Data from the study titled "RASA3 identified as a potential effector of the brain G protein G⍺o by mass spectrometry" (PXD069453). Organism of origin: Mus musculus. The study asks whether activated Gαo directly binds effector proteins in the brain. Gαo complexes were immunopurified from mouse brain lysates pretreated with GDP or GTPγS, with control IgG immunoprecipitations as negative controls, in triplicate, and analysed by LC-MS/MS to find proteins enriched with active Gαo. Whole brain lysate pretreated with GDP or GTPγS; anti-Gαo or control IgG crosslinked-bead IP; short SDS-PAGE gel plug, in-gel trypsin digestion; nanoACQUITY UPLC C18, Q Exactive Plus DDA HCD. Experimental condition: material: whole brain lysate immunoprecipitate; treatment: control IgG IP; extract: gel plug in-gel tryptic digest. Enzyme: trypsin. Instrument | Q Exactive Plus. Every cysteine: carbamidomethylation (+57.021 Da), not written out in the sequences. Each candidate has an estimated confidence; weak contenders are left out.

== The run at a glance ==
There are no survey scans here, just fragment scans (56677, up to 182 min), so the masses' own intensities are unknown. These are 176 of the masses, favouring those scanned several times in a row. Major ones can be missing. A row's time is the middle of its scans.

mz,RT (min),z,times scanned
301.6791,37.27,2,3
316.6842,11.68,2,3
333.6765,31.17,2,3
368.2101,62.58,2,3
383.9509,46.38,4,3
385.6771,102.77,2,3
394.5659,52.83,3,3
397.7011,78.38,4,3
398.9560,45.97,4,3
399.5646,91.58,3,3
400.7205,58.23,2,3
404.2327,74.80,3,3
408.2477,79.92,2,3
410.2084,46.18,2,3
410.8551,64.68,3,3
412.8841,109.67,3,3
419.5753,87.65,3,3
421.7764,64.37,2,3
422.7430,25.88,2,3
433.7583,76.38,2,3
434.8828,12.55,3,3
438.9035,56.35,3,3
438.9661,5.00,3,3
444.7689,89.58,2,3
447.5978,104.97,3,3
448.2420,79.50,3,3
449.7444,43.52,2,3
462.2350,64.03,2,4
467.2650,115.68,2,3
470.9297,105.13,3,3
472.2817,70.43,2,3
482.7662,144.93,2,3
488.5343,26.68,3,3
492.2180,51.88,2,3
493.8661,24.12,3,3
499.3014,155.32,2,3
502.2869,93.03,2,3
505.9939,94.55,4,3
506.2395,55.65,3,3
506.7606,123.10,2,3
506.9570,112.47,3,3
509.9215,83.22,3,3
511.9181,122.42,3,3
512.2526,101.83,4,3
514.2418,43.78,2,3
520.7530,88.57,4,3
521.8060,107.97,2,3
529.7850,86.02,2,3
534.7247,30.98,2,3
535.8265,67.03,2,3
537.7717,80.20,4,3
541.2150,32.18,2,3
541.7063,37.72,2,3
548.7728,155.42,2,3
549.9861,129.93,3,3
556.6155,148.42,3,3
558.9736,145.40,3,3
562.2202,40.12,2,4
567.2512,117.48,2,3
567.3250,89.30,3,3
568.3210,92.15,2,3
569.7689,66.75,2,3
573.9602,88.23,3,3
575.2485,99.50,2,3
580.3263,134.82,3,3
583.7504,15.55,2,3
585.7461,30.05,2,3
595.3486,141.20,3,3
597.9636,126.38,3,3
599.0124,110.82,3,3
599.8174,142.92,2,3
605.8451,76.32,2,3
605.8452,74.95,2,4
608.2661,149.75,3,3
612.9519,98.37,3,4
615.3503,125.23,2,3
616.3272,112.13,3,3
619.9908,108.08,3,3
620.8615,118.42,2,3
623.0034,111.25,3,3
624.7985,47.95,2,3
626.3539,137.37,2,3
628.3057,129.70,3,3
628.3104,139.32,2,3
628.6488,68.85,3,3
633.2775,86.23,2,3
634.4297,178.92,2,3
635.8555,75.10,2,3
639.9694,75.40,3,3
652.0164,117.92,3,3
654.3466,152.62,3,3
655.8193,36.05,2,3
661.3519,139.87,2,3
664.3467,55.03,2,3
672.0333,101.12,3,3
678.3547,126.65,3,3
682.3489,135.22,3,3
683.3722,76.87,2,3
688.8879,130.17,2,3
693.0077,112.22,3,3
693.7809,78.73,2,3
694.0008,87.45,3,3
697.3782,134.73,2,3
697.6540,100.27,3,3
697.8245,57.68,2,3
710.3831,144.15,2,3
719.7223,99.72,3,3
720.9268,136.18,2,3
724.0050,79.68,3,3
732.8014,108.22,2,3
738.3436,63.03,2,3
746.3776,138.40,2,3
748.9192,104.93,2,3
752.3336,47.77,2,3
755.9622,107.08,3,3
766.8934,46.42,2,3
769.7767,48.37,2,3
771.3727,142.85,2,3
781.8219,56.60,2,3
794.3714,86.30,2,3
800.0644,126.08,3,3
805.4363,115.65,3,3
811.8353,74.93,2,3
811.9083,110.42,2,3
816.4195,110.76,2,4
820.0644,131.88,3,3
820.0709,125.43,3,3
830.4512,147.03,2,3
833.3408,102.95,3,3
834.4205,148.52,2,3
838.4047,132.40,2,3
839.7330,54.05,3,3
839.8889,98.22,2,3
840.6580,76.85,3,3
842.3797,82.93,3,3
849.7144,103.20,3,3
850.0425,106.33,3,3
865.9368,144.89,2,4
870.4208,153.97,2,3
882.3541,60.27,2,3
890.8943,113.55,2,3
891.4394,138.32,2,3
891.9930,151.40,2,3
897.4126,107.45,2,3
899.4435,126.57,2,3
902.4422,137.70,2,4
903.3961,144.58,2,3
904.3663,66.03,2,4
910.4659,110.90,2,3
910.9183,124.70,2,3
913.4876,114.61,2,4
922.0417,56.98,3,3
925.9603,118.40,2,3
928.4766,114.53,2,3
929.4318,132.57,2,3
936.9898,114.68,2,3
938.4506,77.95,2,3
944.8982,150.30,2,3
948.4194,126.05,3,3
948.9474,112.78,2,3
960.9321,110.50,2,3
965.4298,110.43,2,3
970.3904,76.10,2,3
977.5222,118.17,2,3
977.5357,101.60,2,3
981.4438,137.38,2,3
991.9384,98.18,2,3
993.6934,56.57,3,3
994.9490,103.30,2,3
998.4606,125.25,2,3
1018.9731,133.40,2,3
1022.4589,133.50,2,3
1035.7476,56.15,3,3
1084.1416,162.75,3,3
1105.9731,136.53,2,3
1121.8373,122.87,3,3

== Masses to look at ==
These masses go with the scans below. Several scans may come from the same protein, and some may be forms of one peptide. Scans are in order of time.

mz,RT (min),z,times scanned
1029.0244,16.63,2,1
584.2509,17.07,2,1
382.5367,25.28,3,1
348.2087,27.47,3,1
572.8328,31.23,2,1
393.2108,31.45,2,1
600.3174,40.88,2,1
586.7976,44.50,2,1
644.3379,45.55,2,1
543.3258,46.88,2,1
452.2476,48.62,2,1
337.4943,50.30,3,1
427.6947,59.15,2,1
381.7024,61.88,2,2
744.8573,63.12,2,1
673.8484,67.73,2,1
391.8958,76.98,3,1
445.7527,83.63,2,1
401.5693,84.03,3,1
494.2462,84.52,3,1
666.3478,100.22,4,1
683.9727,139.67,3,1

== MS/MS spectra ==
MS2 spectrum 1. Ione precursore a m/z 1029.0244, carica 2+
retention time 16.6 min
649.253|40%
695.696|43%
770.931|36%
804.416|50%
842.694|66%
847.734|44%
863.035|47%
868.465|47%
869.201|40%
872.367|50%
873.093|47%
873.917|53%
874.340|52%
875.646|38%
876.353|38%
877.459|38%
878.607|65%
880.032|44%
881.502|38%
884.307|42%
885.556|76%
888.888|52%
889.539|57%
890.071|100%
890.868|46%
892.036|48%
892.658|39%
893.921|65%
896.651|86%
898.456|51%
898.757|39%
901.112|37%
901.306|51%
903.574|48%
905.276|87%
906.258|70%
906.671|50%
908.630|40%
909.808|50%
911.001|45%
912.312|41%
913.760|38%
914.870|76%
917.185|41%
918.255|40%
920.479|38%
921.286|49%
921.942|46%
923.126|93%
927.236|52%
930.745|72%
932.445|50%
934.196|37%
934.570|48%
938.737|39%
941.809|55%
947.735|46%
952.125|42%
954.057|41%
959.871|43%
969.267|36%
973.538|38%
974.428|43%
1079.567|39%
First choice: unknown

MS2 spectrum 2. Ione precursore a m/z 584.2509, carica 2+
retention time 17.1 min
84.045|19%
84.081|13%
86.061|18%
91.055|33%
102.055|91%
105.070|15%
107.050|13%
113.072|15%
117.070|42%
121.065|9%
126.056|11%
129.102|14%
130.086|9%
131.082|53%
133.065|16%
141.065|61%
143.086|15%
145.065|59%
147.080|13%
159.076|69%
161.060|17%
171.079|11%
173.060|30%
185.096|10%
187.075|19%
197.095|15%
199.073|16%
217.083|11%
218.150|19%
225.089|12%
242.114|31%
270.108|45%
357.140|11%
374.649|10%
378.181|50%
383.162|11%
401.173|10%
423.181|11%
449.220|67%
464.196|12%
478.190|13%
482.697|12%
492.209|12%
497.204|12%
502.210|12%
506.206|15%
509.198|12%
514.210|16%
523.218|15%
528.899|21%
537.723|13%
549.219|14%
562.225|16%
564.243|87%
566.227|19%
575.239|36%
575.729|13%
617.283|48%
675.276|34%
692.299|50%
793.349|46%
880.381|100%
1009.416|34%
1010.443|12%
First choice: GTESTQDACAK
Match confidence: confident
Alternative assignments: none found
Protein: Ankyrin repeat and sterile alpha motif domain-containing protein 1B (Anks1b, Q8BIZ1) (or a close relative)
Fragment ions:
84.045|19% "Imm-E-H2O"
84.081|13% "Imm-K-NH3"
86.061|18% "n/a"
91.055|33% "n/a"
102.055|91% "Imm-E"
105.070|15% "n/a"
107.050|13% "n/a"
113.072|15% "n/a"
117.070|42% "n/a"
121.065|9% "n/a"
126.056|11% "n/a"
129.102|14% "y1-H2O+"
130.086|9% "y1-NH3+"
131.082|53% "a2+"
133.065|16% "n/a"
141.065|61% "b2-H2O+"
143.086|15% "n/a"
145.065|59% "n/a"
147.080|13% "n/a"
159.076|69% "b2+"
161.060|17% "n/a"
171.079|11% "n/a"
173.060|30% "n/a"
185.096|10% "n/a"
187.075|19% "n/a"
197.095|15% "n/a"
199.073|16% "n/a"
217.083|11% "int. ES"
218.150|19% "y2+"
225.089|12% "n/a"
242.114|31% "n/a"
270.108|45% "b3-H2O+"
357.140|11% "b4-H2O+"
374.649|10% "n/a"
378.181|50% "y3+"
383.162|11% "n/a"
401.173|10% "n/a"
423.181|11% "n/a"
449.220|67% "y4+"
464.196|12% "n/a"
478.190|13% "n/a"
482.697|12% "n/a"
492.209|12% "n/a"
497.204|12% "n/a"
502.210|12% "n/a"
506.206|15% "n/a"
509.198|12% "n/a"
514.210|16% "n/a"
523.218|15% "n/a"
528.899|21% "n/a"
537.723|13% "n/a"
549.219|14% "n/a"
562.225|16% "n/a"
564.243|87% "y5+"
566.227|19% "n/a"
575.239|36% "precursor-H2O++"
575.729|13% "precursor-NH3++"
617.283|48% "n/a"
675.276|34% "y6-NH3+"
692.299|50% "y6+"
793.349|46% "y7+"
880.381|100% "y8+"
1009.416|34% "y9+"
1010.443|12% "n/a"

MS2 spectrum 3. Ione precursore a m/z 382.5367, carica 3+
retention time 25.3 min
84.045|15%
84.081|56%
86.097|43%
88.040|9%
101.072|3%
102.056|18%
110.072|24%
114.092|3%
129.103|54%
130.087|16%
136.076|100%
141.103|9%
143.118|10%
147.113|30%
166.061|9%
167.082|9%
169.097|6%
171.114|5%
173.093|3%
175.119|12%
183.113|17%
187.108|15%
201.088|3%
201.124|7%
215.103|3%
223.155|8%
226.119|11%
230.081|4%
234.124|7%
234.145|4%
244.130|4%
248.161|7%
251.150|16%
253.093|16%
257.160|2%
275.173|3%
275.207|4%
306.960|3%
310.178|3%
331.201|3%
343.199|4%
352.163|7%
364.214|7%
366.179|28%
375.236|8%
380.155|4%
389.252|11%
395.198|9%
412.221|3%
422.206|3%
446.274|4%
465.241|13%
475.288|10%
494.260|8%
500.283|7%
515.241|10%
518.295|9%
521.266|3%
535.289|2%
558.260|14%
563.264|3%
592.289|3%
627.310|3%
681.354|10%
First choice: LHDVYENKK
Match confidence: confident
Alternative assignments: none found
Protein: Serine/threonine-protein kinase BRSK1 (Brsk1, Q5RJI5) (or a close relative)
Fragment ions:
84.045|15% "Imm-E-H2O"
84.081|56% "Imm-K-NH3"
86.097|43% "Imm-L/I"
88.040|9% "Imm-D"
101.072|3% "n/a"
102.056|18% "Imm-E"
110.072|24% "Imm-H"
114.092|3% "n/a"
129.103|54% "y1-H2O+"
130.087|16% "y1-NH3+"
136.076|100% "Imm-Y"
141.103|9% "n/a"
143.118|10% "n/a"
147.113|30% "y1+"
166.061|9% "n/a"
167.082|9% "n/a"
169.097|6% "n/a"
171.114|5% "n/a"
173.093|3% "n/a"
175.119|12% "n/a"
183.113|17% "n/a"
187.108|15% "int. DV-CO"
201.088|3% "n/a"
201.124|7% "n/a"
215.103|3% "int. DV"
223.155|8% "a2+"
226.119|11% "n/a"
230.081|4% "n/a"
234.124|7% "n/a"
234.145|4% "n/a"
244.130|4% "n/a"
248.161|7% "n/a"
251.150|16% "b2+"
253.093|16% "int. HD"
257.160|2% "n/a"
275.173|3% "n/a"
275.207|4% "y2+"
306.960|3% "n/a"
310.178|3% "n/a"
331.201|3% "n/a"
343.199|4% "n/a"
352.163|7% "int. HDV"
364.214|7% "n/a"
366.179|28% "b3+"
375.236|8% "n/a"
380.155|4% "n/a"
389.252|11% "y3+"
395.198|9% "n/a"
412.221|3% "n/a"
422.206|3% "n/a"
446.274|4% "n/a"
465.241|13% "b4+"
475.288|10% "n/a"
494.260|8% "n/a"
500.283|7% "y4-H2O+"
515.241|10% "n/a"
518.295|9% "y4+"
521.266|3% "n/a"
535.289|2% "n/a"
558.260|14% "n/a"
563.264|3% "n/a"
592.289|3% "n/a"
627.310|3% "n/a"
681.354|10% "y5+"

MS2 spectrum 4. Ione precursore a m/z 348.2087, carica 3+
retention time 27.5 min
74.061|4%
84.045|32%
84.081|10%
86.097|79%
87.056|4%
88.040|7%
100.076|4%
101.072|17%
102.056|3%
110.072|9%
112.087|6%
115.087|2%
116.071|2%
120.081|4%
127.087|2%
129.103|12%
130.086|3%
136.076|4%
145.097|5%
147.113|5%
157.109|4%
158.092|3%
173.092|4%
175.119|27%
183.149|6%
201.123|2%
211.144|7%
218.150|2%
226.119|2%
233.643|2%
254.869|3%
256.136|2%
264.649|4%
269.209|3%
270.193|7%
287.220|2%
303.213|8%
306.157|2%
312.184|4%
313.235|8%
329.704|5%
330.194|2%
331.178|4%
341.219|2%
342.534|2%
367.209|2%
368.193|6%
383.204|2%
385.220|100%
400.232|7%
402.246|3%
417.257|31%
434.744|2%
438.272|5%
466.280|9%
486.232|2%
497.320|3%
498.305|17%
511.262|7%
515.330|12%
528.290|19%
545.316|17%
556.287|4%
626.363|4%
First choice: RLDIQNKR
Match confidence: confident
Alternative assignments: none found
Protein: Transcriptional regulator protein Pur-beta (Purb, O35295)
Fragment ions:
74.061|4% "n/a"
84.045|32% "Imm-Q-NH3"
84.081|10% "Imm-K-NH3"
86.097|79% "Imm-L/I"
87.056|4% "Imm-N"
88.040|7% "Imm-D"
100.076|4% "n/a"
101.072|17% "Imm-Q"
102.056|3% "n/a"
110.072|9% "n/a"
112.087|6% "Imm-R-NH3"
115.087|2% "n/a"
116.071|2% "n/a"
120.081|4% "n/a"
127.087|2% "b2-NH3++"
129.103|12% "n/a"
130.086|3% "n/a"
136.076|4% "n/a"
145.097|5% "n/a"
147.113|5% "n/a"
157.109|4% "y1-H2O+"
158.092|3% "y1-NH3+"
173.092|4% "n/a"
175.119|27% "y1+"
183.149|6% "n/a"
201.123|2% "n/a"
211.144|7% "n/a"
218.150|2% "n/a"
226.119|2% "n/a"
233.643|2% "n/a"
254.869|3% "n/a"
256.136|2% "n/a"
264.649|4% "y4-NH3++"
269.209|3% "n/a"
270.193|7% "b2+"
287.220|2% "n/a"
303.213|8% "y2+"
306.157|2% "n/a"
312.184|4% "n/a"
313.235|8% "n/a"
329.704|5% "y5++"
330.194|2% "n/a"
331.178|4% "n/a"
341.219|2% "n/a"
342.534|2% "precursor-NH3+++"
367.209|2% "b3-H2O+"
368.193|6% "b3-NH3+"
383.204|2% "n/a"
385.220|100% "b3+"
400.232|7% "y3-NH3+"
402.246|3% "n/a"
417.257|31% "y3+"
434.744|2% "n/a"
438.272|5% "n/a"
466.280|9% "n/a"
486.232|2% "n/a"
497.320|3% "n/a"
498.305|17% "b4+"
511.262|7% "n/a"
515.330|12% "n/a"
528.290|19% "y4-NH3+"
545.316|17% "y4+"
556.287|4% "n/a"
626.363|4% "b5+"

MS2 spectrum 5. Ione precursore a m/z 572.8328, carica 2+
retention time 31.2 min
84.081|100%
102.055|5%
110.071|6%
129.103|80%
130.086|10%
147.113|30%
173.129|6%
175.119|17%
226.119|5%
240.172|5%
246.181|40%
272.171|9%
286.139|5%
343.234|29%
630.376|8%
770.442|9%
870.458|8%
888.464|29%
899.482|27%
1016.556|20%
First choice: KKEEVGVEVK
Match confidence: confident
Alternative assignments: none found
Protein: F-box only protein 21 (Fbxo21, Q8VDH1)
Fragment ions:
84.081|100% "Imm-K-NH3"
102.055|5% "Imm-E"
110.071|6% "n/a"
129.103|80% "y1-H2O+"
130.086|10% "y1-NH3+"
147.113|30% "y1+"
173.129|6% "n/a"
175.119|17% "n/a"
226.119|5% "n/a"
240.172|5% "b2-NH3+"
246.181|40% "y2+"
272.171|9% "n/a"
286.139|5% "int. EVG"
343.234|29% "n/a"
630.376|8% "y6+"
770.442|9% "b7+"
870.458|8% "y8-H2O+"
888.464|29% "y8+"
899.482|27% "b8+"
1016.556|20% "y9+"

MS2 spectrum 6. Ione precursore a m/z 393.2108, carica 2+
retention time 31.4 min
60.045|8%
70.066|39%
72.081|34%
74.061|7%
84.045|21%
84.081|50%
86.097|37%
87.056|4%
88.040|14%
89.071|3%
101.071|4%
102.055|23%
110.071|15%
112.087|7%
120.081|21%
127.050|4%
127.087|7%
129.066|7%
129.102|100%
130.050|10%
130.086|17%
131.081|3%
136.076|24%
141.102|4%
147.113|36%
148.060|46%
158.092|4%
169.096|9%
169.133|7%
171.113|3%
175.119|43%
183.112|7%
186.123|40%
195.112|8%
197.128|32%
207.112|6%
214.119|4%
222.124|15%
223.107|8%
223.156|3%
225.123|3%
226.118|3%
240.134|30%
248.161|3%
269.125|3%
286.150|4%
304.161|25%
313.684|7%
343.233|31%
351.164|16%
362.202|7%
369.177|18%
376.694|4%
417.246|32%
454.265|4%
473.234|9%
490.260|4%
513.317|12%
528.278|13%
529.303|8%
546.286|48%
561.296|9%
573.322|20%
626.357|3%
First choice: (pyro)-QIAQNTK
Match confidence: confident
Alternative assignments: none found
Protein: E3 ubiquitin-protein ligase TRIM21 (Trim21, Q62191)
Fragment ions:
60.045|8% "n/a"
70.066|39% "n/a"
72.081|34% "n/a"
74.061|7% "Imm-T"
84.045|21% "a1+"
84.081|50% "Imm-K-NH3"
86.097|37% "Imm-L/I"
87.056|4% "Imm-N"
88.040|14% "n/a"
89.071|3% "n/a"
101.071|4% "Imm-Q"
102.055|23% "n/a"
110.071|15% "n/a"
112.087|7% "n/a"
120.081|21% "n/a"
127.050|4% "n/a"
127.087|7% "n/a"
129.066|7% "n/a"
129.102|100% "y1-H2O+"
130.050|10% "n/a"
130.086|17% "y1-NH3+"
131.081|3% "n/a"
136.076|24% "n/a"
141.102|4% "n/a"
147.113|36% "y1+"
148.060|46% "n/a"
158.092|4% "n/a"
169.096|9% "n/a"
169.133|7% "n/a"
171.113|3% "n/a"
175.119|43% "n/a"
183.112|7% "n/a"
186.123|40% "n/a"
195.112|8% "n/a"
197.128|32% "a2+"
207.112|6% "b2-H2O+"
214.119|4% "n/a"
222.124|15% "n/a"
223.107|8% "n/a"
223.156|3% "n/a"
225.123|3% "b2+"
226.118|3% "n/a"
240.134|30% "n/a"
248.161|3% "y2+"
269.125|3% "n/a"
286.150|4% "n/a"
304.161|25% "n/a"
313.684|7% "n/a"
343.233|31% "n/a"
351.164|16% "n/a"
362.202|7% "y3+"
369.177|18% "n/a"
376.694|4% "n/a"
417.246|32% "n/a"
454.265|4% "n/a"
473.234|9% "y4-NH3+"
490.260|4% "y4+"
513.317|12% "n/a"
528.278|13% "n/a"
529.303|8% "n/a"
546.286|48% "n/a"
561.296|9% "y5+"
573.322|20% "n/a"
626.357|3% "n/a"

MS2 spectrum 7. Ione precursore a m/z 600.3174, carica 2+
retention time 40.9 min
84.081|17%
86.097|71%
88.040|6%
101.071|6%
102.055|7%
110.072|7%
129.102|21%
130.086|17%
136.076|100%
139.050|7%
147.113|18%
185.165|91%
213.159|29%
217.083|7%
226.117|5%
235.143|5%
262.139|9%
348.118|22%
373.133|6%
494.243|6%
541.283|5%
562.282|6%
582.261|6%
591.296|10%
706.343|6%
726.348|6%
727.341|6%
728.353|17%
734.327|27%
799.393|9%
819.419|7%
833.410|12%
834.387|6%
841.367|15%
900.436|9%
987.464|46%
First choice: VISTAHSLEDK
Match confidence: confident
Alternative assignments: none found
Protein: Quinone oxidoreductase-like protein 1 (Cryzl1, Q921W4)
Fragment ions:
84.081|17% "Imm-K-NH3"
86.097|71% "Imm-L/I"
88.040|6% "Imm-D"
101.071|6% "n/a"
102.055|7% "Imm-E"
110.072|7% "Imm-H"
129.102|21% "y1-H2O+"
130.086|17% "y1-NH3+"
136.076|100% "n/a"
139.050|7% "n/a"
147.113|18% "y1+"
185.165|91% "a2+"
213.159|29% "b2+"
217.083|7% "n/a"
226.117|5% "n/a"
235.143|5% "n/a"
262.139|9% "y2+"
348.118|22% "n/a"
373.133|6% "n/a"
494.243|6% "y9++"
541.283|5% "n/a"
562.282|6% "n/a"
582.261|6% "n/a"
591.296|10% "y5+"
706.343|6% "n/a"
726.348|6% "n/a"
727.341|6% "n/a"
728.353|17% "y6+"
734.327|27% "n/a"
799.393|9% "y7+"
819.419|7% "n/a"
833.410|12% "n/a"
834.387|6% "n/a"
841.367|15% "n/a"
900.436|9% "y8+"
987.464|46% "y9+"

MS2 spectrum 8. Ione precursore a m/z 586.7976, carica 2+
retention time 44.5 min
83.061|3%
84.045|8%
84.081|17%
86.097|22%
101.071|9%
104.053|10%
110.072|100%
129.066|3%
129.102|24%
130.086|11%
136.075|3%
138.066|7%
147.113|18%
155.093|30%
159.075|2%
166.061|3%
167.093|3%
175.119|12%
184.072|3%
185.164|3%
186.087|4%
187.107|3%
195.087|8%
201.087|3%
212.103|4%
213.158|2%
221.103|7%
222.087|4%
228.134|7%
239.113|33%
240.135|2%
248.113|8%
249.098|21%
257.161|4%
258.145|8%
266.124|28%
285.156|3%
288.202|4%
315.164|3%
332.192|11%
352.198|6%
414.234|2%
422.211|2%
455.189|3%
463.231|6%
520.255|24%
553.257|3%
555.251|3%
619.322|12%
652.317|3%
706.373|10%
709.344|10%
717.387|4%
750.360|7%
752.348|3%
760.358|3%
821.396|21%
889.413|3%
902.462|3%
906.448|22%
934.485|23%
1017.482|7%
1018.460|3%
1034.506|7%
First choice: THIDTSTELR
Match confidence: confident
Alternative assignments: none found
Protein: Liprin-alpha-2 (Ppfia2, Q8BSS9)
Fragment ions:
83.061|3% "n/a"
84.045|8% "Imm-E-H2O"
84.081|17% "n/a"
86.097|22% "Imm-L/I"
101.071|9% "n/a"
104.053|10% "n/a"
110.072|100% "Imm-H"
129.066|3% "n/a"
129.102|24% "n/a"
130.086|11% "n/a"
136.075|3% "n/a"
138.066|7% "n/a"
147.113|18% "n/a"
155.093|30% "n/a"
159.075|2% "n/a"
166.061|3% "n/a"
167.093|3% "n/a"
175.119|12% "y1+"
184.072|3% "n/a"
185.164|3% "n/a"
186.087|4% "n/a"
187.107|3% "n/a"
195.087|8% "n/a"
201.087|3% "n/a"
212.103|4% "n/a"
213.158|2% "n/a"
221.103|7% "b2-H2O+"
222.087|4% "n/a"
228.134|7% "n/a"
239.113|33% "b2+"
240.135|2% "n/a"
248.113|8% "n/a"
249.098|21% "n/a"
257.161|4% "n/a"
258.145|8% "n/a"
266.124|28% "n/a"
285.156|3% "n/a"
288.202|4% "y2+"
315.164|3% "n/a"
332.192|11% "n/a"
352.198|6% "b3+"
414.234|2% "n/a"
422.211|2% "n/a"
455.189|3% "n/a"
463.231|6% "n/a"
520.255|24% "n/a"
553.257|3% "n/a"
555.251|3% "n/a"
619.322|12% "n/a"
652.317|3% "n/a"
706.373|10% "y6+"
709.344|10% "n/a"
717.387|4% "n/a"
750.360|7% "n/a"
752.348|3% "n/a"
760.358|3% "n/a"
821.396|21% "y7+"
889.413|3% "n/a"
902.462|3% "n/a"
906.448|22% "n/a"
934.485|23% "y8+"
1017.482|7% "n/a"
1018.460|3% "n/a"
1034.506|7% "n/a"

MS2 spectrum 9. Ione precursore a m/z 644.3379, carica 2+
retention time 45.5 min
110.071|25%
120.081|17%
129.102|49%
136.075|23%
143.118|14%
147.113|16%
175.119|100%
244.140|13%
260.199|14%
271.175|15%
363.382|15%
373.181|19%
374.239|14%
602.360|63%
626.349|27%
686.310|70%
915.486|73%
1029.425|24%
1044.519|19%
First choice: SREPTDTNVLR
Match confidence: fairly confident
Alternative assignments: none found
Protein: Tetratricopeptide repeat protein 9B (Ttc9b, Q9D6E4)
Fragment ions:
110.071|25% "n/a"
120.081|17% "n/a"
129.102|49% "n/a"
136.075|23% "n/a"
143.118|14% "n/a"
147.113|16% "n/a"
175.119|100% "y1+"
244.140|13% "b2+"
260.199|14% "n/a"
271.175|15% "y2-NH3+"
363.382|15% "n/a"
373.181|19% "b3+"
374.239|14% "n/a"
602.360|63% "y5+"
626.349|27% "n/a"
686.310|70% "b6+"
915.486|73% "y8+"
1029.425|24% "n/a"
1044.519|19% "y9+"

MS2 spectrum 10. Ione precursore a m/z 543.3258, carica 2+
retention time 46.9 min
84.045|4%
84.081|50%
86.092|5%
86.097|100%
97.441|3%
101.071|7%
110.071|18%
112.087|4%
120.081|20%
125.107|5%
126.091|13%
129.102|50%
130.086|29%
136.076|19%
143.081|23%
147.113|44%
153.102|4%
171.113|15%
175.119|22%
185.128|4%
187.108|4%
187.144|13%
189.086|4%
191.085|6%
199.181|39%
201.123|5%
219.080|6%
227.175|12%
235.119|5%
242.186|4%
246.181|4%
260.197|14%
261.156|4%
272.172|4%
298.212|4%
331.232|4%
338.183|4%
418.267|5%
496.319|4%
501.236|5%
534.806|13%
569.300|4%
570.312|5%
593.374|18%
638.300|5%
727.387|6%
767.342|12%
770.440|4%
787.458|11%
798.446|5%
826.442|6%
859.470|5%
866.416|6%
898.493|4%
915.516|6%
First choice: LIEHPHVLK
Match confidence: confident
Alternative assignments: none found
Protein: Serine/threonine-protein kinase BRSK1 (Brsk1, Q5RJI5) (or a close relative)
Fragment ions:
84.045|4% "Imm-E-H2O"
84.081|50% "Imm-K-NH3"
86.092|5% "n/a"
86.097|100% "Imm-L/I"
97.441|3% "n/a"
101.071|7% "n/a"
110.071|18% "Imm-H"
112.087|4% "n/a"
120.081|20% "n/a"
125.107|5% "n/a"
126.091|13% "n/a"
129.102|50% "y1-H2O+"
130.086|29% "y1-NH3+"
136.076|19% "n/a"
143.081|23% "n/a"
147.113|44% "y1+"
153.102|4% "n/a"
171.113|15% "n/a"
175.119|22% "n/a"
185.128|4% "n/a"
187.108|4% "n/a"
187.144|13% "n/a"
189.086|4% "n/a"
191.085|6% "n/a"
199.181|39% "a2+"
201.123|5% "n/a"
219.080|6% "n/a"
227.175|12% "b2+"
235.119|5% "int. HP"
242.186|4% "y2-H2O+"
246.181|4% "n/a"
260.197|14% "y2+"
261.156|4% "n/a"
272.172|4% "n/a"
298.212|4% "n/a"
331.232|4% "n/a"
338.183|4% "n/a"
418.267|5% "n/a"
496.319|4% "y4+"
501.236|5% "n/a"
534.806|13% "precursor-NH3++"
569.300|4% "n/a"
570.312|5% "n/a"
593.374|18% "y5+"
638.300|5% "n/a"
727.387|6% "b6+"
767.342|12% "n/a"
770.440|4% "n/a"
787.458|11% "n/a"
798.446|5% "n/a"
826.442|6% "b7+"
859.470|5% "y7+"
866.416|6% "n/a"
898.493|4% "n/a"
915.516|6% "n/a"

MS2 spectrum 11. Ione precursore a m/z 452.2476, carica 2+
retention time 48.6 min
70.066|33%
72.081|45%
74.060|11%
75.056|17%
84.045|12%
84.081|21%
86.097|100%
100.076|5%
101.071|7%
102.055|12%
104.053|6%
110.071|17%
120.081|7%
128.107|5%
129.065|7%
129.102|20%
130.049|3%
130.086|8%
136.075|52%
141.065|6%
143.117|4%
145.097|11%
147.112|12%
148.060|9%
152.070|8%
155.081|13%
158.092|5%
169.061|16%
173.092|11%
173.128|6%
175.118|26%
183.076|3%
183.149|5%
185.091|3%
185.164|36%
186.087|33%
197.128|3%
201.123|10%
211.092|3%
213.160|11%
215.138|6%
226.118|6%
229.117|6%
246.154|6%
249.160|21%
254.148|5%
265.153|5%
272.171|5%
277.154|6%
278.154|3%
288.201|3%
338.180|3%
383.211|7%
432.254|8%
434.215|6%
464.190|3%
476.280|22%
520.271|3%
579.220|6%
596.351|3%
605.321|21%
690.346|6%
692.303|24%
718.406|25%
First choice: GQLESTLR
Match confidence: confident
Alternative assignments: none found
Protein: Rab GTPase-binding effector protein 1 (Rabep1, O35551)
Fragment ions:
70.066|33% "n/a"
72.081|45% "n/a"
74.060|11% "Imm-T"
75.056|17% "n/a"
84.045|12% "Imm-E-H2O"
84.081|21% "n/a"
86.097|100% "Imm-L/I"
100.076|5% "n/a"
101.071|7% "Imm-Q"
102.055|12% "Imm-E"
104.053|6% "n/a"
110.071|17% "n/a"
120.081|7% "n/a"
128.107|5% "n/a"
129.065|7% "n/a"
129.102|20% "n/a"
130.049|3% "n/a"
130.086|8% "n/a"
136.075|52% "n/a"
141.065|6% "n/a"
143.117|4% "n/a"
145.097|11% "n/a"
147.112|12% "n/a"
148.060|9% "n/a"
152.070|8% "n/a"
155.081|13% "n/a"
158.092|5% "a2+"
169.061|16% "b2-NH3+"
173.092|11% "n/a"
173.128|6% "n/a"
175.118|26% "y1+"
183.076|3% "n/a"
183.149|5% "n/a"
185.091|3% "n/a"
185.164|36% "n/a"
186.087|33% "b2+"
197.128|3% "n/a"
201.123|10% "n/a"
211.092|3% "n/a"
213.160|11% "n/a"
215.138|6% "n/a"
226.118|6% "n/a"
229.117|6% "n/a"
246.154|6% "n/a"
249.160|21% "n/a"
254.148|5% "n/a"
265.153|5% "n/a"
272.171|5% "n/a"
277.154|6% "n/a"
278.154|3% "n/a"
288.201|3% "y2+"
338.180|3% "n/a"
383.211|7% "n/a"
432.254|8% "n/a"
434.215|6% "n/a"
464.190|3% "n/a"
476.280|22% "y4+"
520.271|3% "n/a"
579.220|6% "n/a"
596.351|3% "n/a"
605.321|21% "y5+"
690.346|6% "n/a"
692.303|24% "n/a"
718.406|25% "y6+"

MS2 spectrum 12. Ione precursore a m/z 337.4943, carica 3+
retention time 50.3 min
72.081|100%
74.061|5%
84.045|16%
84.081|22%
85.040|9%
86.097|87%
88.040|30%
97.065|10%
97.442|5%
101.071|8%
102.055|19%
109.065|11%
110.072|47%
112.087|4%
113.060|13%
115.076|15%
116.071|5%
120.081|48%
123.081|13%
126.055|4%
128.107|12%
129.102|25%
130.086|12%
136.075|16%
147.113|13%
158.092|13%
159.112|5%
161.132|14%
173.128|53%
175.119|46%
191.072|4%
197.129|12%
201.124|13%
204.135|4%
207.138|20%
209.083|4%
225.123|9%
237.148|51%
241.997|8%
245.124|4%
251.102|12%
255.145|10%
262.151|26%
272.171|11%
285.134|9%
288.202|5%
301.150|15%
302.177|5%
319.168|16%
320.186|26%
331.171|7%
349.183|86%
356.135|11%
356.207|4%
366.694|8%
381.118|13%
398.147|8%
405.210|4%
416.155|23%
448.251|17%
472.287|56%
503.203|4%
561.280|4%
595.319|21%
First choice: DYHFVSSR
Match confidence: confident
Alternative assignments: none found
Protein: Disks large homolog 4 (Dlg4, Q62108)
Fragment ions:
72.081|100% "Imm-V"
74.061|5% "n/a"
84.045|16% "n/a"
84.081|22% "n/a"
85.040|9% "n/a"
86.097|87% "n/a"
88.040|30% "a1+"
97.065|10% "n/a"
97.442|5% "n/a"
101.071|8% "n/a"
102.055|19% "n/a"
109.065|11% "n/a"
110.072|47% "Imm-H"
112.087|4% "Imm-R-NH3"
113.060|13% "n/a"
115.076|15% "n/a"
116.071|5% "n/a"
120.081|48% "Imm-F"
123.081|13% "n/a"
126.055|4% "n/a"
128.107|12% "n/a"
129.102|25% "n/a"
130.086|12% "n/a"
136.075|16% "Imm-Y"
147.113|13% "n/a"
158.092|13% "y1-NH3+"
159.112|5% "n/a"
161.132|14% "n/a"
173.128|53% "n/a"
175.119|46% "y1+"
191.072|4% "n/a"
197.129|12% "n/a"
201.124|13% "n/a"
204.135|4% "n/a"
207.138|20% "n/a"
209.083|4% "n/a"
225.123|9% "n/a"
237.148|51% "n/a"
241.997|8% "n/a"
245.124|4% "y2-NH3+"
251.102|12% "a2+"
255.145|10% "n/a"
262.151|26% "y2+"
272.171|11% "n/a"
285.134|9% "int. HF"
288.202|5% "n/a"
301.150|15% "n/a"
302.177|5% "n/a"
319.168|16% "n/a"
320.186|26% "n/a"
331.171|7% "y3-H2O+"
349.183|86% "y3+"
356.135|11% "n/a"
356.207|4% "n/a"
366.694|8% "y6++"
381.118|13% "n/a"
398.147|8% "b3-H2O+"
405.210|4% "n/a"
416.155|23% "b3+"
448.251|17% "y4+"
472.287|56% "n/a"
503.203|4% "n/a"
561.280|4% "n/a"
595.319|21% "y5+"

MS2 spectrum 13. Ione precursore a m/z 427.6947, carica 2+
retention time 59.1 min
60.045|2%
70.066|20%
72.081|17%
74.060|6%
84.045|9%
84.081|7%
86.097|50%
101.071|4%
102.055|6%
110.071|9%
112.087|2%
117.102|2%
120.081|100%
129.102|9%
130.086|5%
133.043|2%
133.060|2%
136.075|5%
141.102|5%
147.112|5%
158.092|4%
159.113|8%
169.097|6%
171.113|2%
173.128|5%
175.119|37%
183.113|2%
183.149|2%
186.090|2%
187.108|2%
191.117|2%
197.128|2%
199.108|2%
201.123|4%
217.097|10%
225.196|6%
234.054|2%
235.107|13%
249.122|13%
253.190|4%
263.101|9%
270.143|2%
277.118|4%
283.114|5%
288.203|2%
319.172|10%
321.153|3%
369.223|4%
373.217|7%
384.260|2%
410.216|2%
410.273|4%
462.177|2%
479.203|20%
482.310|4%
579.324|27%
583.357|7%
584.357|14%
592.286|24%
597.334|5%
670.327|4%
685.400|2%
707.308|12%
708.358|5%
First choice: FDLCGSR
Match confidence: confident
Alternative assignments: none found
Protein: Kelch repeat and BTB domain-containing protein 11 (Kbtbd11, Q8BNW9)
Fragment ions:
60.045|2% "Imm-S"
70.066|20% "n/a"
72.081|17% "n/a"
74.060|6% "n/a"
84.045|9% "n/a"
84.081|7% "n/a"
86.097|50% "Imm-L/I"
101.071|4% "n/a"
102.055|6% "n/a"
110.071|9% "n/a"
112.087|2% "Imm-R-NH3"
117.102|2% "n/a"
120.081|100% "Imm-F"
129.102|9% "n/a"
130.086|5% "n/a"
133.043|2% "Imm-C(cam)"
133.060|2% "n/a"
136.075|5% "n/a"
141.102|5% "n/a"
147.112|5% "n/a"
158.092|4% "y1-NH3+"
159.113|8% "n/a"
169.097|6% "n/a"
171.113|2% "n/a"
173.128|5% "n/a"
175.119|37% "y1+"
183.113|2% "n/a"
183.149|2% "n/a"
186.090|2% "n/a"
187.108|2% "n/a"
191.117|2% "n/a"
197.128|2% "n/a"
199.108|2% "n/a"
201.123|4% "n/a"
217.097|10% "n/a"
225.196|6% "n/a"
234.054|2% "n/a"
235.107|13% "a2+"
249.122|13% "n/a"
253.190|4% "n/a"
263.101|9% "b2+"
270.143|2% "n/a"
277.118|4% "n/a"
283.114|5% "n/a"
288.203|2% "n/a"
319.172|10% "y3+"
321.153|3% "n/a"
369.223|4% "n/a"
373.217|7% "n/a"
384.260|2% "n/a"
410.216|2% "n/a"
410.273|4% "n/a"
462.177|2% "y4-NH3+"
479.203|20% "y4+"
482.310|4% "n/a"
579.324|27% "n/a"
583.357|7% "n/a"
584.357|14% "n/a"
592.286|24% "y5+"
597.334|5% "n/a"
670.327|4% "n/a"
685.400|2% "n/a"
707.308|12% "y6+"
708.358|5% "n/a"

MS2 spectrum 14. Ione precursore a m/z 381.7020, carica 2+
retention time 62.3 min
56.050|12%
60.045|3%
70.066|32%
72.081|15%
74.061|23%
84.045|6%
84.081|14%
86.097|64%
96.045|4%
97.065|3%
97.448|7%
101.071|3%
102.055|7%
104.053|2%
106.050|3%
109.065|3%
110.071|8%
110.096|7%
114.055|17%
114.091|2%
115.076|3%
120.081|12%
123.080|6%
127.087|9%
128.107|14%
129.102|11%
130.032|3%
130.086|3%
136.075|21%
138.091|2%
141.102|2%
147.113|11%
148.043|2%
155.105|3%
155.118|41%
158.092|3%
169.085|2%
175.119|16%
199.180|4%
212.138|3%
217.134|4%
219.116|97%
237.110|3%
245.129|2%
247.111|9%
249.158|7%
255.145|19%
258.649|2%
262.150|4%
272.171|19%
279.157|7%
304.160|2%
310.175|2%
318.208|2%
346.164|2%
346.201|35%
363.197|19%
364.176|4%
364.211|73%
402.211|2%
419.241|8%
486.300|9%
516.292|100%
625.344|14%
First choice: unidentified

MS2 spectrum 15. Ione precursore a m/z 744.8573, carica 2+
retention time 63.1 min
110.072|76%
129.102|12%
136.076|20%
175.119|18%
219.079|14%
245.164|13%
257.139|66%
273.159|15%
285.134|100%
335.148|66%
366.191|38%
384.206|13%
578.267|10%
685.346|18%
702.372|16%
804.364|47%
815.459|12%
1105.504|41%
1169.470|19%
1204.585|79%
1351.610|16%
First choice: HFVGMLPEKDCR
Match confidence: confident
Alternative assignments: none found
Protein: Destrin (Dstn, Q9R0P5)
Fragment ions:
110.072|76% "Imm-H"
129.102|12% "n/a"
136.076|20% "n/a"
175.119|18% "y1+"
219.079|14% "n/a"
245.164|13% "n/a"
257.139|66% "a2+"
273.159|15% "n/a"
285.134|100% "b2+"
335.148|66% "y2+"
366.191|38% "b3-H2O+"
384.206|13% "b3+"
578.267|10% "y4+"
685.346|18% "b6+"
702.372|16% "n/a"
804.364|47% "y6+"
815.459|12% "n/a"
1105.504|41% "y9+"
1169.470|19% "n/a"
1204.585|79% "y10+"
1351.610|16% "n/a"

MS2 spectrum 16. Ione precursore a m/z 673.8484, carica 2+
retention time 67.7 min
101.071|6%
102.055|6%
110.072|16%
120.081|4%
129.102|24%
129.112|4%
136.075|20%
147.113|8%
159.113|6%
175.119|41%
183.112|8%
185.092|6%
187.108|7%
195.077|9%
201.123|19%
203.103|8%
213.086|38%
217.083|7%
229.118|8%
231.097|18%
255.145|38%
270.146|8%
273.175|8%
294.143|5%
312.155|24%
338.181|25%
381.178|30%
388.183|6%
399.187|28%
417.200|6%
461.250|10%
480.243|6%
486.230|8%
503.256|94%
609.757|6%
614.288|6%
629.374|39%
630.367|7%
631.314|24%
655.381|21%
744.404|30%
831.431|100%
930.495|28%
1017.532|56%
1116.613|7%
First choice: ETVSVSLQPGSSR
Match confidence: confident
Alternative assignments: none found
Protein: Capping protein-inhibiting regulator of actin dynamics (Cracd, Q5PR69)
Fragment ions:
101.071|6% "Imm-Q"
102.055|6% "a1+"
110.072|16% "n/a"
120.081|4% "n/a"
129.102|24% "n/a"
129.112|4% "Imm-R"
136.075|20% "n/a"
147.113|8% "n/a"
159.113|6% "int. VS-CO"
175.119|41% "y1+"
183.112|8% "int. TV-H2O"
185.092|6% "n/a"
187.108|7% "int. VS"
195.077|9% "n/a"
201.123|19% "int. TV"
203.103|8% "a2+"
213.086|38% "b2-H2O+"
217.083|7% "n/a"
229.118|8% "n/a"
231.097|18% "b2+"
255.145|38% "n/a"
270.146|8% "n/a"
273.175|8% "n/a"
294.143|5% "n/a"
312.155|24% "b3-H2O+"
338.181|25% "n/a"
381.178|30% "n/a"
388.183|6% "n/a"
399.187|28% "b4-H2O+"
417.200|6% "b4+"
461.250|10% "n/a"
480.243|6% "n/a"
486.230|8% "y5-NH3+"
503.256|94% "y5+"
609.757|6% "n/a"
614.288|6% "y6-NH3+"
629.374|39% "n/a"
630.367|7% "n/a"
631.314|24% "y6+"
655.381|21% "n/a"
744.404|30% "y7+"
831.431|100% "y8+"
930.495|28% "y9+"
1017.532|56% "y10+"
1116.613|7% "n/a"

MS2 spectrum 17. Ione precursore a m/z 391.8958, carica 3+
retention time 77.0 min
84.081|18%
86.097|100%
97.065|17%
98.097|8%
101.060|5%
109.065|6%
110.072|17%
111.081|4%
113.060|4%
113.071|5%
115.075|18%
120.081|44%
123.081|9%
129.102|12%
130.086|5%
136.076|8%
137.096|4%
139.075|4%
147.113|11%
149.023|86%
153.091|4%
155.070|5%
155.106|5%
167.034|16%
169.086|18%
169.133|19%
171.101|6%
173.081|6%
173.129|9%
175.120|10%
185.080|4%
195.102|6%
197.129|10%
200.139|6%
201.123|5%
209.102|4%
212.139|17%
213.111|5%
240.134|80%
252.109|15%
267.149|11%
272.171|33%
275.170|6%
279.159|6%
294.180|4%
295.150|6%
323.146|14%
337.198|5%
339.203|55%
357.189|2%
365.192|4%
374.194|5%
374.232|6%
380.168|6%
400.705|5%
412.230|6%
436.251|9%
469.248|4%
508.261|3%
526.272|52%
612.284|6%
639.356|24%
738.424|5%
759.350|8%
First choice: (+26)-VNVPVIGGHAGK
Match confidence: fairly confident
Alternative assignments: none found
Protein: Malate dehydrogenase, mitochondrial (Mdh2, P08249)
Fragment ions:
84.081|18% "Imm-K-NH3"
86.097|100% "Imm-L/I"
97.065|17% "n/a"
98.097|8% "a1+"
101.060|5% "n/a"
109.065|6% "n/a"
110.072|17% "Imm-H"
111.081|4% "n/a"
113.060|4% "n/a"
113.071|5% "n/a"
115.075|18% "n/a"
120.081|44% "n/a"
123.081|9% "n/a"
129.102|12% "y1-H2O+"
130.086|5% "y1-NH3+"
136.076|8% "n/a"
137.096|4% "n/a"
139.075|4% "n/a"
147.113|11% "y1+"
149.023|86% "n/a"
153.091|4% "n/a"
155.070|5% "n/a"
155.106|5% "n/a"
167.034|16% "n/a"
169.086|18% "n/a"
169.133|19% "int. VP-CO"
171.101|6% "n/a"
173.081|6% "n/a"
173.129|9% "n/a"
175.120|10% "n/a"
185.080|4% "n/a"
195.102|6% "n/a"
197.129|10% "int. VP"
200.139|6% "n/a"
201.123|5% "n/a"
209.102|4% "int. HA"
212.139|17% "a2+"
213.111|5% "n/a"
240.134|80% "b2+"
252.109|15% "int. GGH"
267.149|11% "n/a"
272.171|33% "n/a"
275.170|6% "y3+"
279.159|6% "n/a"
294.180|4% "n/a"
295.150|6% "n/a"
323.146|14% "int. GGHA"
337.198|5% "n/a"
339.203|55% "b3+"
357.189|2% "n/a"
365.192|4% "int. IGGH"
374.194|5% "n/a"
374.232|6% "n/a"
380.168|6% "n/a"
400.705|5% "n/a"
412.230|6% "y4+"
436.251|9% "b4+"
469.248|4% "y5+"
508.261|3% "n/a"
526.272|52% "y6+"
612.284|6% "n/a"
639.356|24% "y7+"
738.424|5% "y8+"
759.350|8% "n/a"

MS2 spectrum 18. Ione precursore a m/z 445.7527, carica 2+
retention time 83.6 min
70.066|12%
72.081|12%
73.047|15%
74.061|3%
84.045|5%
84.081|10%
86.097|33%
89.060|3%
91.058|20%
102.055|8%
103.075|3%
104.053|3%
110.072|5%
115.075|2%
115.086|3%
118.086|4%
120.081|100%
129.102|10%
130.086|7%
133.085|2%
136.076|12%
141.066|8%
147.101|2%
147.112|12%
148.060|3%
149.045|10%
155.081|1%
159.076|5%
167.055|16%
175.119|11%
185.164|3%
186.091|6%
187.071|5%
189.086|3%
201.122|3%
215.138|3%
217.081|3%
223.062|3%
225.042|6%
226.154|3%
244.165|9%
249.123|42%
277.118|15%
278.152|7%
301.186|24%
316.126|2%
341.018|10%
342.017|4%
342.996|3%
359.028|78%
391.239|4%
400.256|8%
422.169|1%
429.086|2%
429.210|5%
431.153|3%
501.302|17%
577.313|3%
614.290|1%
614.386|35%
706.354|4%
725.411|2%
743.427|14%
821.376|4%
First choice: FEITVGPK
Match confidence: confident
Alternative assignments: none found
Protein: AP-3 complex subunit mu-2 (Ap3m2, Q8R2R9)
Fragment ions:
70.066|12% "Imm-P"
72.081|12% "Imm-V"
73.047|15% "n/a"
74.061|3% "Imm-T"
84.045|5% "Imm-E-H2O"
84.081|10% "Imm-K-NH3"
86.097|33% "Imm-L/I"
89.060|3% "n/a"
91.058|20% "n/a"
102.055|8% "Imm-E"
103.075|3% "n/a"
104.053|3% "n/a"
110.072|5% "n/a"
115.075|2% "n/a"
115.086|3% "n/a"
118.086|4% "n/a"
120.081|100% "Imm-F"
129.102|10% "y1-H2O+"
130.086|7% "y1-NH3+"
133.085|2% "n/a"
136.076|12% "n/a"
141.066|8% "n/a"
147.101|2% "n/a"
147.112|12% "y1+"
148.060|3% "n/a"
149.045|10% "n/a"
155.081|1% "int. GP"
159.076|5% "n/a"
167.055|16% "n/a"
175.119|11% "n/a"
185.164|3% "n/a"
186.091|6% "n/a"
187.071|5% "n/a"
189.086|3% "n/a"
201.122|3% "int. TV"
215.138|3% "int. IT"
217.081|3% "n/a"
223.062|3% "n/a"
225.042|6% "n/a"
226.154|3% "y2-H2O+"
244.165|9% "y2+"
249.123|42% "a2+"
277.118|15% "b2+"
278.152|7% "n/a"
301.186|24% "y3+"
316.126|2% "n/a"
341.018|10% "n/a"
342.017|4% "n/a"
342.996|3% "n/a"
359.028|78% "n/a"
391.239|4% "n/a"
400.256|8% "y4+"
422.169|1% "n/a"
429.086|2% "n/a"
429.210|5% "n/a"
431.153|3% "n/a"
501.302|17% "y5+"
577.313|3% "n/a"
614.290|1% "n/a"
614.386|35% "y6+"
706.354|4% "n/a"
725.411|2% "y7-H2O+"
743.427|14% "y7+"
821.376|4% "n/a"

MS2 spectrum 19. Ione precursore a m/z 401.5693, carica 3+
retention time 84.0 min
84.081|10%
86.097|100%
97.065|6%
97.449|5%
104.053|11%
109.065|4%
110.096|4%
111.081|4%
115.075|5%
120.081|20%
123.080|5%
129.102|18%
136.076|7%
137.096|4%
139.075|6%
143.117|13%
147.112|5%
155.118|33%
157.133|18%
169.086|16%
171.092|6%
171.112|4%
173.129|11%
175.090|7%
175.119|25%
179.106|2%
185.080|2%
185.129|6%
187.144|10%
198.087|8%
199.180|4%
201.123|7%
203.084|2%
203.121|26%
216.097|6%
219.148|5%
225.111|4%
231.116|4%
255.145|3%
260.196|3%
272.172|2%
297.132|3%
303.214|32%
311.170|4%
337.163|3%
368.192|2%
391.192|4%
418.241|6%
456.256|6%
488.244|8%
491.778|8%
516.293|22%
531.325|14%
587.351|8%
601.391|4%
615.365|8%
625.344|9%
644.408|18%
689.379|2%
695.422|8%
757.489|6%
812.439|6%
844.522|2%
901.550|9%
First choice: VMAGSLLLDKR
Match confidence: confident
Alternative assignments: none found
Protein: Cytoplasmic FMR1-interacting protein 1 (Cyfip1, Q7TMB8)
Fragment ions:
84.081|10% "Imm-K-NH3"
86.097|100% "Imm-L/I"
97.065|6% "n/a"
97.449|5% "n/a"
104.053|11% "Imm-M"
109.065|4% "n/a"
110.096|4% "n/a"
111.081|4% "n/a"
115.075|5% "n/a"
120.081|20% "n/a"
123.080|5% "n/a"
129.102|18% "n/a"
136.076|7% "n/a"
137.096|4% "n/a"
139.075|6% "n/a"
143.117|13% "n/a"
147.112|5% "n/a"
155.118|33% "n/a"
157.133|18% "n/a"
169.086|16% "n/a"
171.092|6% "n/a"
171.112|4% "n/a"
173.129|11% "n/a"
175.090|7% "n/a"
175.119|25% "y1+"
179.106|2% "n/a"
185.080|2% "n/a"
185.129|6% "n/a"
187.144|10% "n/a"
198.087|8% "int. AGS-H2O"
199.180|4% "n/a"
201.123|7% "n/a"
203.084|2% "n/a"
203.121|26% "a2+"
216.097|6% "int. AGS"
219.148|5% "n/a"
225.111|4% "n/a"
231.116|4% "b2+"
255.145|3% "n/a"
260.196|3% "n/a"
272.172|2% "n/a"
297.132|3% "n/a"
303.214|32% "y2+"
311.170|4% "n/a"
337.163|3% "n/a"
368.192|2% "n/a"
391.192|4% "n/a"
418.241|6% "y3+"
456.256|6% "n/a"
488.244|8% "n/a"
491.778|8% "n/a"
516.293|22% "n/a"
531.325|14% "y4+"
587.351|8% "n/a"
601.391|4% "n/a"
615.365|8% "n/a"
625.344|9% "n/a"
644.408|18% "y5+"
689.379|2% "n/a"
695.422|8% "n/a"
757.489|6% "y6+"
812.439|6% "n/a"
844.522|2% "y7+"
901.550|9% "y8+"

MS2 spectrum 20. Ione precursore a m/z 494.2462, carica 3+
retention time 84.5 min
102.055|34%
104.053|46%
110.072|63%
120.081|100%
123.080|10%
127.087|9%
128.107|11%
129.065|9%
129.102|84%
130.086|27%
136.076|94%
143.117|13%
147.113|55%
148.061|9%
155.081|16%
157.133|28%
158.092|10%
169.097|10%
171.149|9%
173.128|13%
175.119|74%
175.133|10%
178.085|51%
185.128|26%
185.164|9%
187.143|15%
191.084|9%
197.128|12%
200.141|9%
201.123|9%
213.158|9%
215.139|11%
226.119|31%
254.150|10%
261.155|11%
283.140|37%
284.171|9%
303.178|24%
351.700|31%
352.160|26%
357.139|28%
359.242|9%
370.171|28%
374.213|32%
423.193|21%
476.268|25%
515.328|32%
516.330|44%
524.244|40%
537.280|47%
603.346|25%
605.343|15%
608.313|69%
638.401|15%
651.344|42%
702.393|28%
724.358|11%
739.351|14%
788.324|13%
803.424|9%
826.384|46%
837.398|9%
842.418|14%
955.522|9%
First choice: (+26)-AGAGSATLSMAYAGAR
Match confidence: fairly confident
Alternative assignments: none found
Protein: Malate dehydrogenase, mitochondrial (Mdh2, P08249)
Fragment ions:
102.055|34% "n/a"
104.053|46% "Imm-M"
110.072|63% "n/a"
120.081|100% "n/a"
123.080|10% "n/a"
127.087|9% "a2+"
128.107|11% "n/a"
129.065|9% "n/a"
129.102|84% "n/a"
130.086|27% "n/a"
136.076|94% "Imm-Y"
143.117|13% "n/a"
147.113|55% "n/a"
148.061|9% "n/a"
155.081|16% "b2+"
157.133|28% "n/a"
158.092|10% "y1-NH3+"
169.097|10% "n/a"
171.149|9% "n/a"
173.128|13% "n/a"
175.119|74% "y1+"
175.133|10% "n/a"
178.085|51% "n/a"
185.128|26% "n/a"
185.164|9% "n/a"
187.143|15% "n/a"
191.084|9% "n/a"
197.128|12% "n/a"
200.141|9% "n/a"
201.123|9% "n/a"
213.158|9% "n/a"
215.139|11% "n/a"
226.119|31% "b3+"
254.150|10% "n/a"
261.155|11% "n/a"
283.140|37% "b4+"
284.171|9% "n/a"
303.178|24% "y3+"
351.700|31% "n/a"
352.160|26% "b5-H2O+"
357.139|28% "n/a"
359.242|9% "n/a"
370.171|28% "b5+"
374.213|32% "y4+"
423.193|21% "b6-H2O+"
476.268|25% "n/a"
515.328|32% "n/a"
516.330|44% "n/a"
524.244|40% "b7-H2O+"
537.280|47% "y5+"
603.346|25% "n/a"
605.343|15% "n/a"
608.313|69% "y6+"
638.401|15% "n/a"
651.344|42% "n/a"
702.393|28% "n/a"
724.358|11% "b9-H2O+"
739.351|14% "y7+"
788.324|13% "n/a"
803.424|9% "n/a"
826.384|46% "y8+"
837.398|9% "n/a"
842.418|14% "n/a"
955.522|9% "n/a"

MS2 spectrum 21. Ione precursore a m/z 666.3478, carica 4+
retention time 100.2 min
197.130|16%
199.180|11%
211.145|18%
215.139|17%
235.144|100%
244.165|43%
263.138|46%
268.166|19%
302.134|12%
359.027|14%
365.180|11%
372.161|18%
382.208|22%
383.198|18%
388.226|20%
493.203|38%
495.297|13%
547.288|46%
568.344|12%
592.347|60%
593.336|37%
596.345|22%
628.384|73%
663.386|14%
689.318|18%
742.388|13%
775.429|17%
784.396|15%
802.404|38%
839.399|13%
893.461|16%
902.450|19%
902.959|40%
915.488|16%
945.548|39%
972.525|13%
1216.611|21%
First choice: unassigned

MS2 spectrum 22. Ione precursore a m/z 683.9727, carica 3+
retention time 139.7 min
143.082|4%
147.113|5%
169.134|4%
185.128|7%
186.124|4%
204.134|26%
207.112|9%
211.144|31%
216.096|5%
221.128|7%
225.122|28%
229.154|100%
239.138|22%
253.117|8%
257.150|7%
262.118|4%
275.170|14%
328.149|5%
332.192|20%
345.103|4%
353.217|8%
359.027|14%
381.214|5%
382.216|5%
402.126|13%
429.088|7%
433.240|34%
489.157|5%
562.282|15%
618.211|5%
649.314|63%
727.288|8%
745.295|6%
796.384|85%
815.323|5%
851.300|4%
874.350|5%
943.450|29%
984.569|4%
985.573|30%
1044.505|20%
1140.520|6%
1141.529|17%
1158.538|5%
First choice: unassigned

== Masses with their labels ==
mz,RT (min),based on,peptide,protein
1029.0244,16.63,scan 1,unassigned,-
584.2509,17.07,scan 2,GTESTQDACAK,Anks1b (or a close relative)
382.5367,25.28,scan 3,LHDVYENKK,Brsk1 (or a close relative)
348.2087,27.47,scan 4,RLDIQNKR,Purb
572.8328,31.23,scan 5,KKEEVGVEVK,Fbxo21
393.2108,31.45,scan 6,(pyro)-QIAQNTK,Trim21
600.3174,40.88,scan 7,VISTAHSLEDK,Cryzl1
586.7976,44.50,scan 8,THIDTSTELR,Ppfia2
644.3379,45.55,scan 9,SREPTDTNVLR,Ttc9b
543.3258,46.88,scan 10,LIEHPHVLK,Brsk1 (or a close relative)
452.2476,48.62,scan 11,GQLESTLR,Rabep1
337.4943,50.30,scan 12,DYHFVSSR,Dlg4
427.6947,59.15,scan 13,FDLCGSR,Kbtbd11
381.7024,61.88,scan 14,unassigned,-
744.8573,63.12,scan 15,HFVGMLPEKDCR,Dstn
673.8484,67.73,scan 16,ETVSVSLQPGSSR,Cracd
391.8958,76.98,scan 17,(+26)-VNVPVIGGHAGK,Mdh2
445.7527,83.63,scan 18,FEITVGPK,Ap3m2
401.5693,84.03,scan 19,VMAGSLLLDKR,Cyfip1
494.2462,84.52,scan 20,(+26)-AGAGSATLSMAYAGAR,Mdh2
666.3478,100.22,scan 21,unassigned,-
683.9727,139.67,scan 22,unassigned,-

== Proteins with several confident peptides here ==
- Scans 3 and 10: 2 peptides of Serine/threonine-protein kinase BRSK1 (Brsk1, Q5RJI5). These scans cover residues 87-104 of its 778 residues. Each could also come from a close relative.
- Scans 17 and 20: 2 peptides of Malate dehydrogenase, mitochondrial (Mdh2, P08249). These scans cover residues 192-203 and 242-257 of its 338 residues.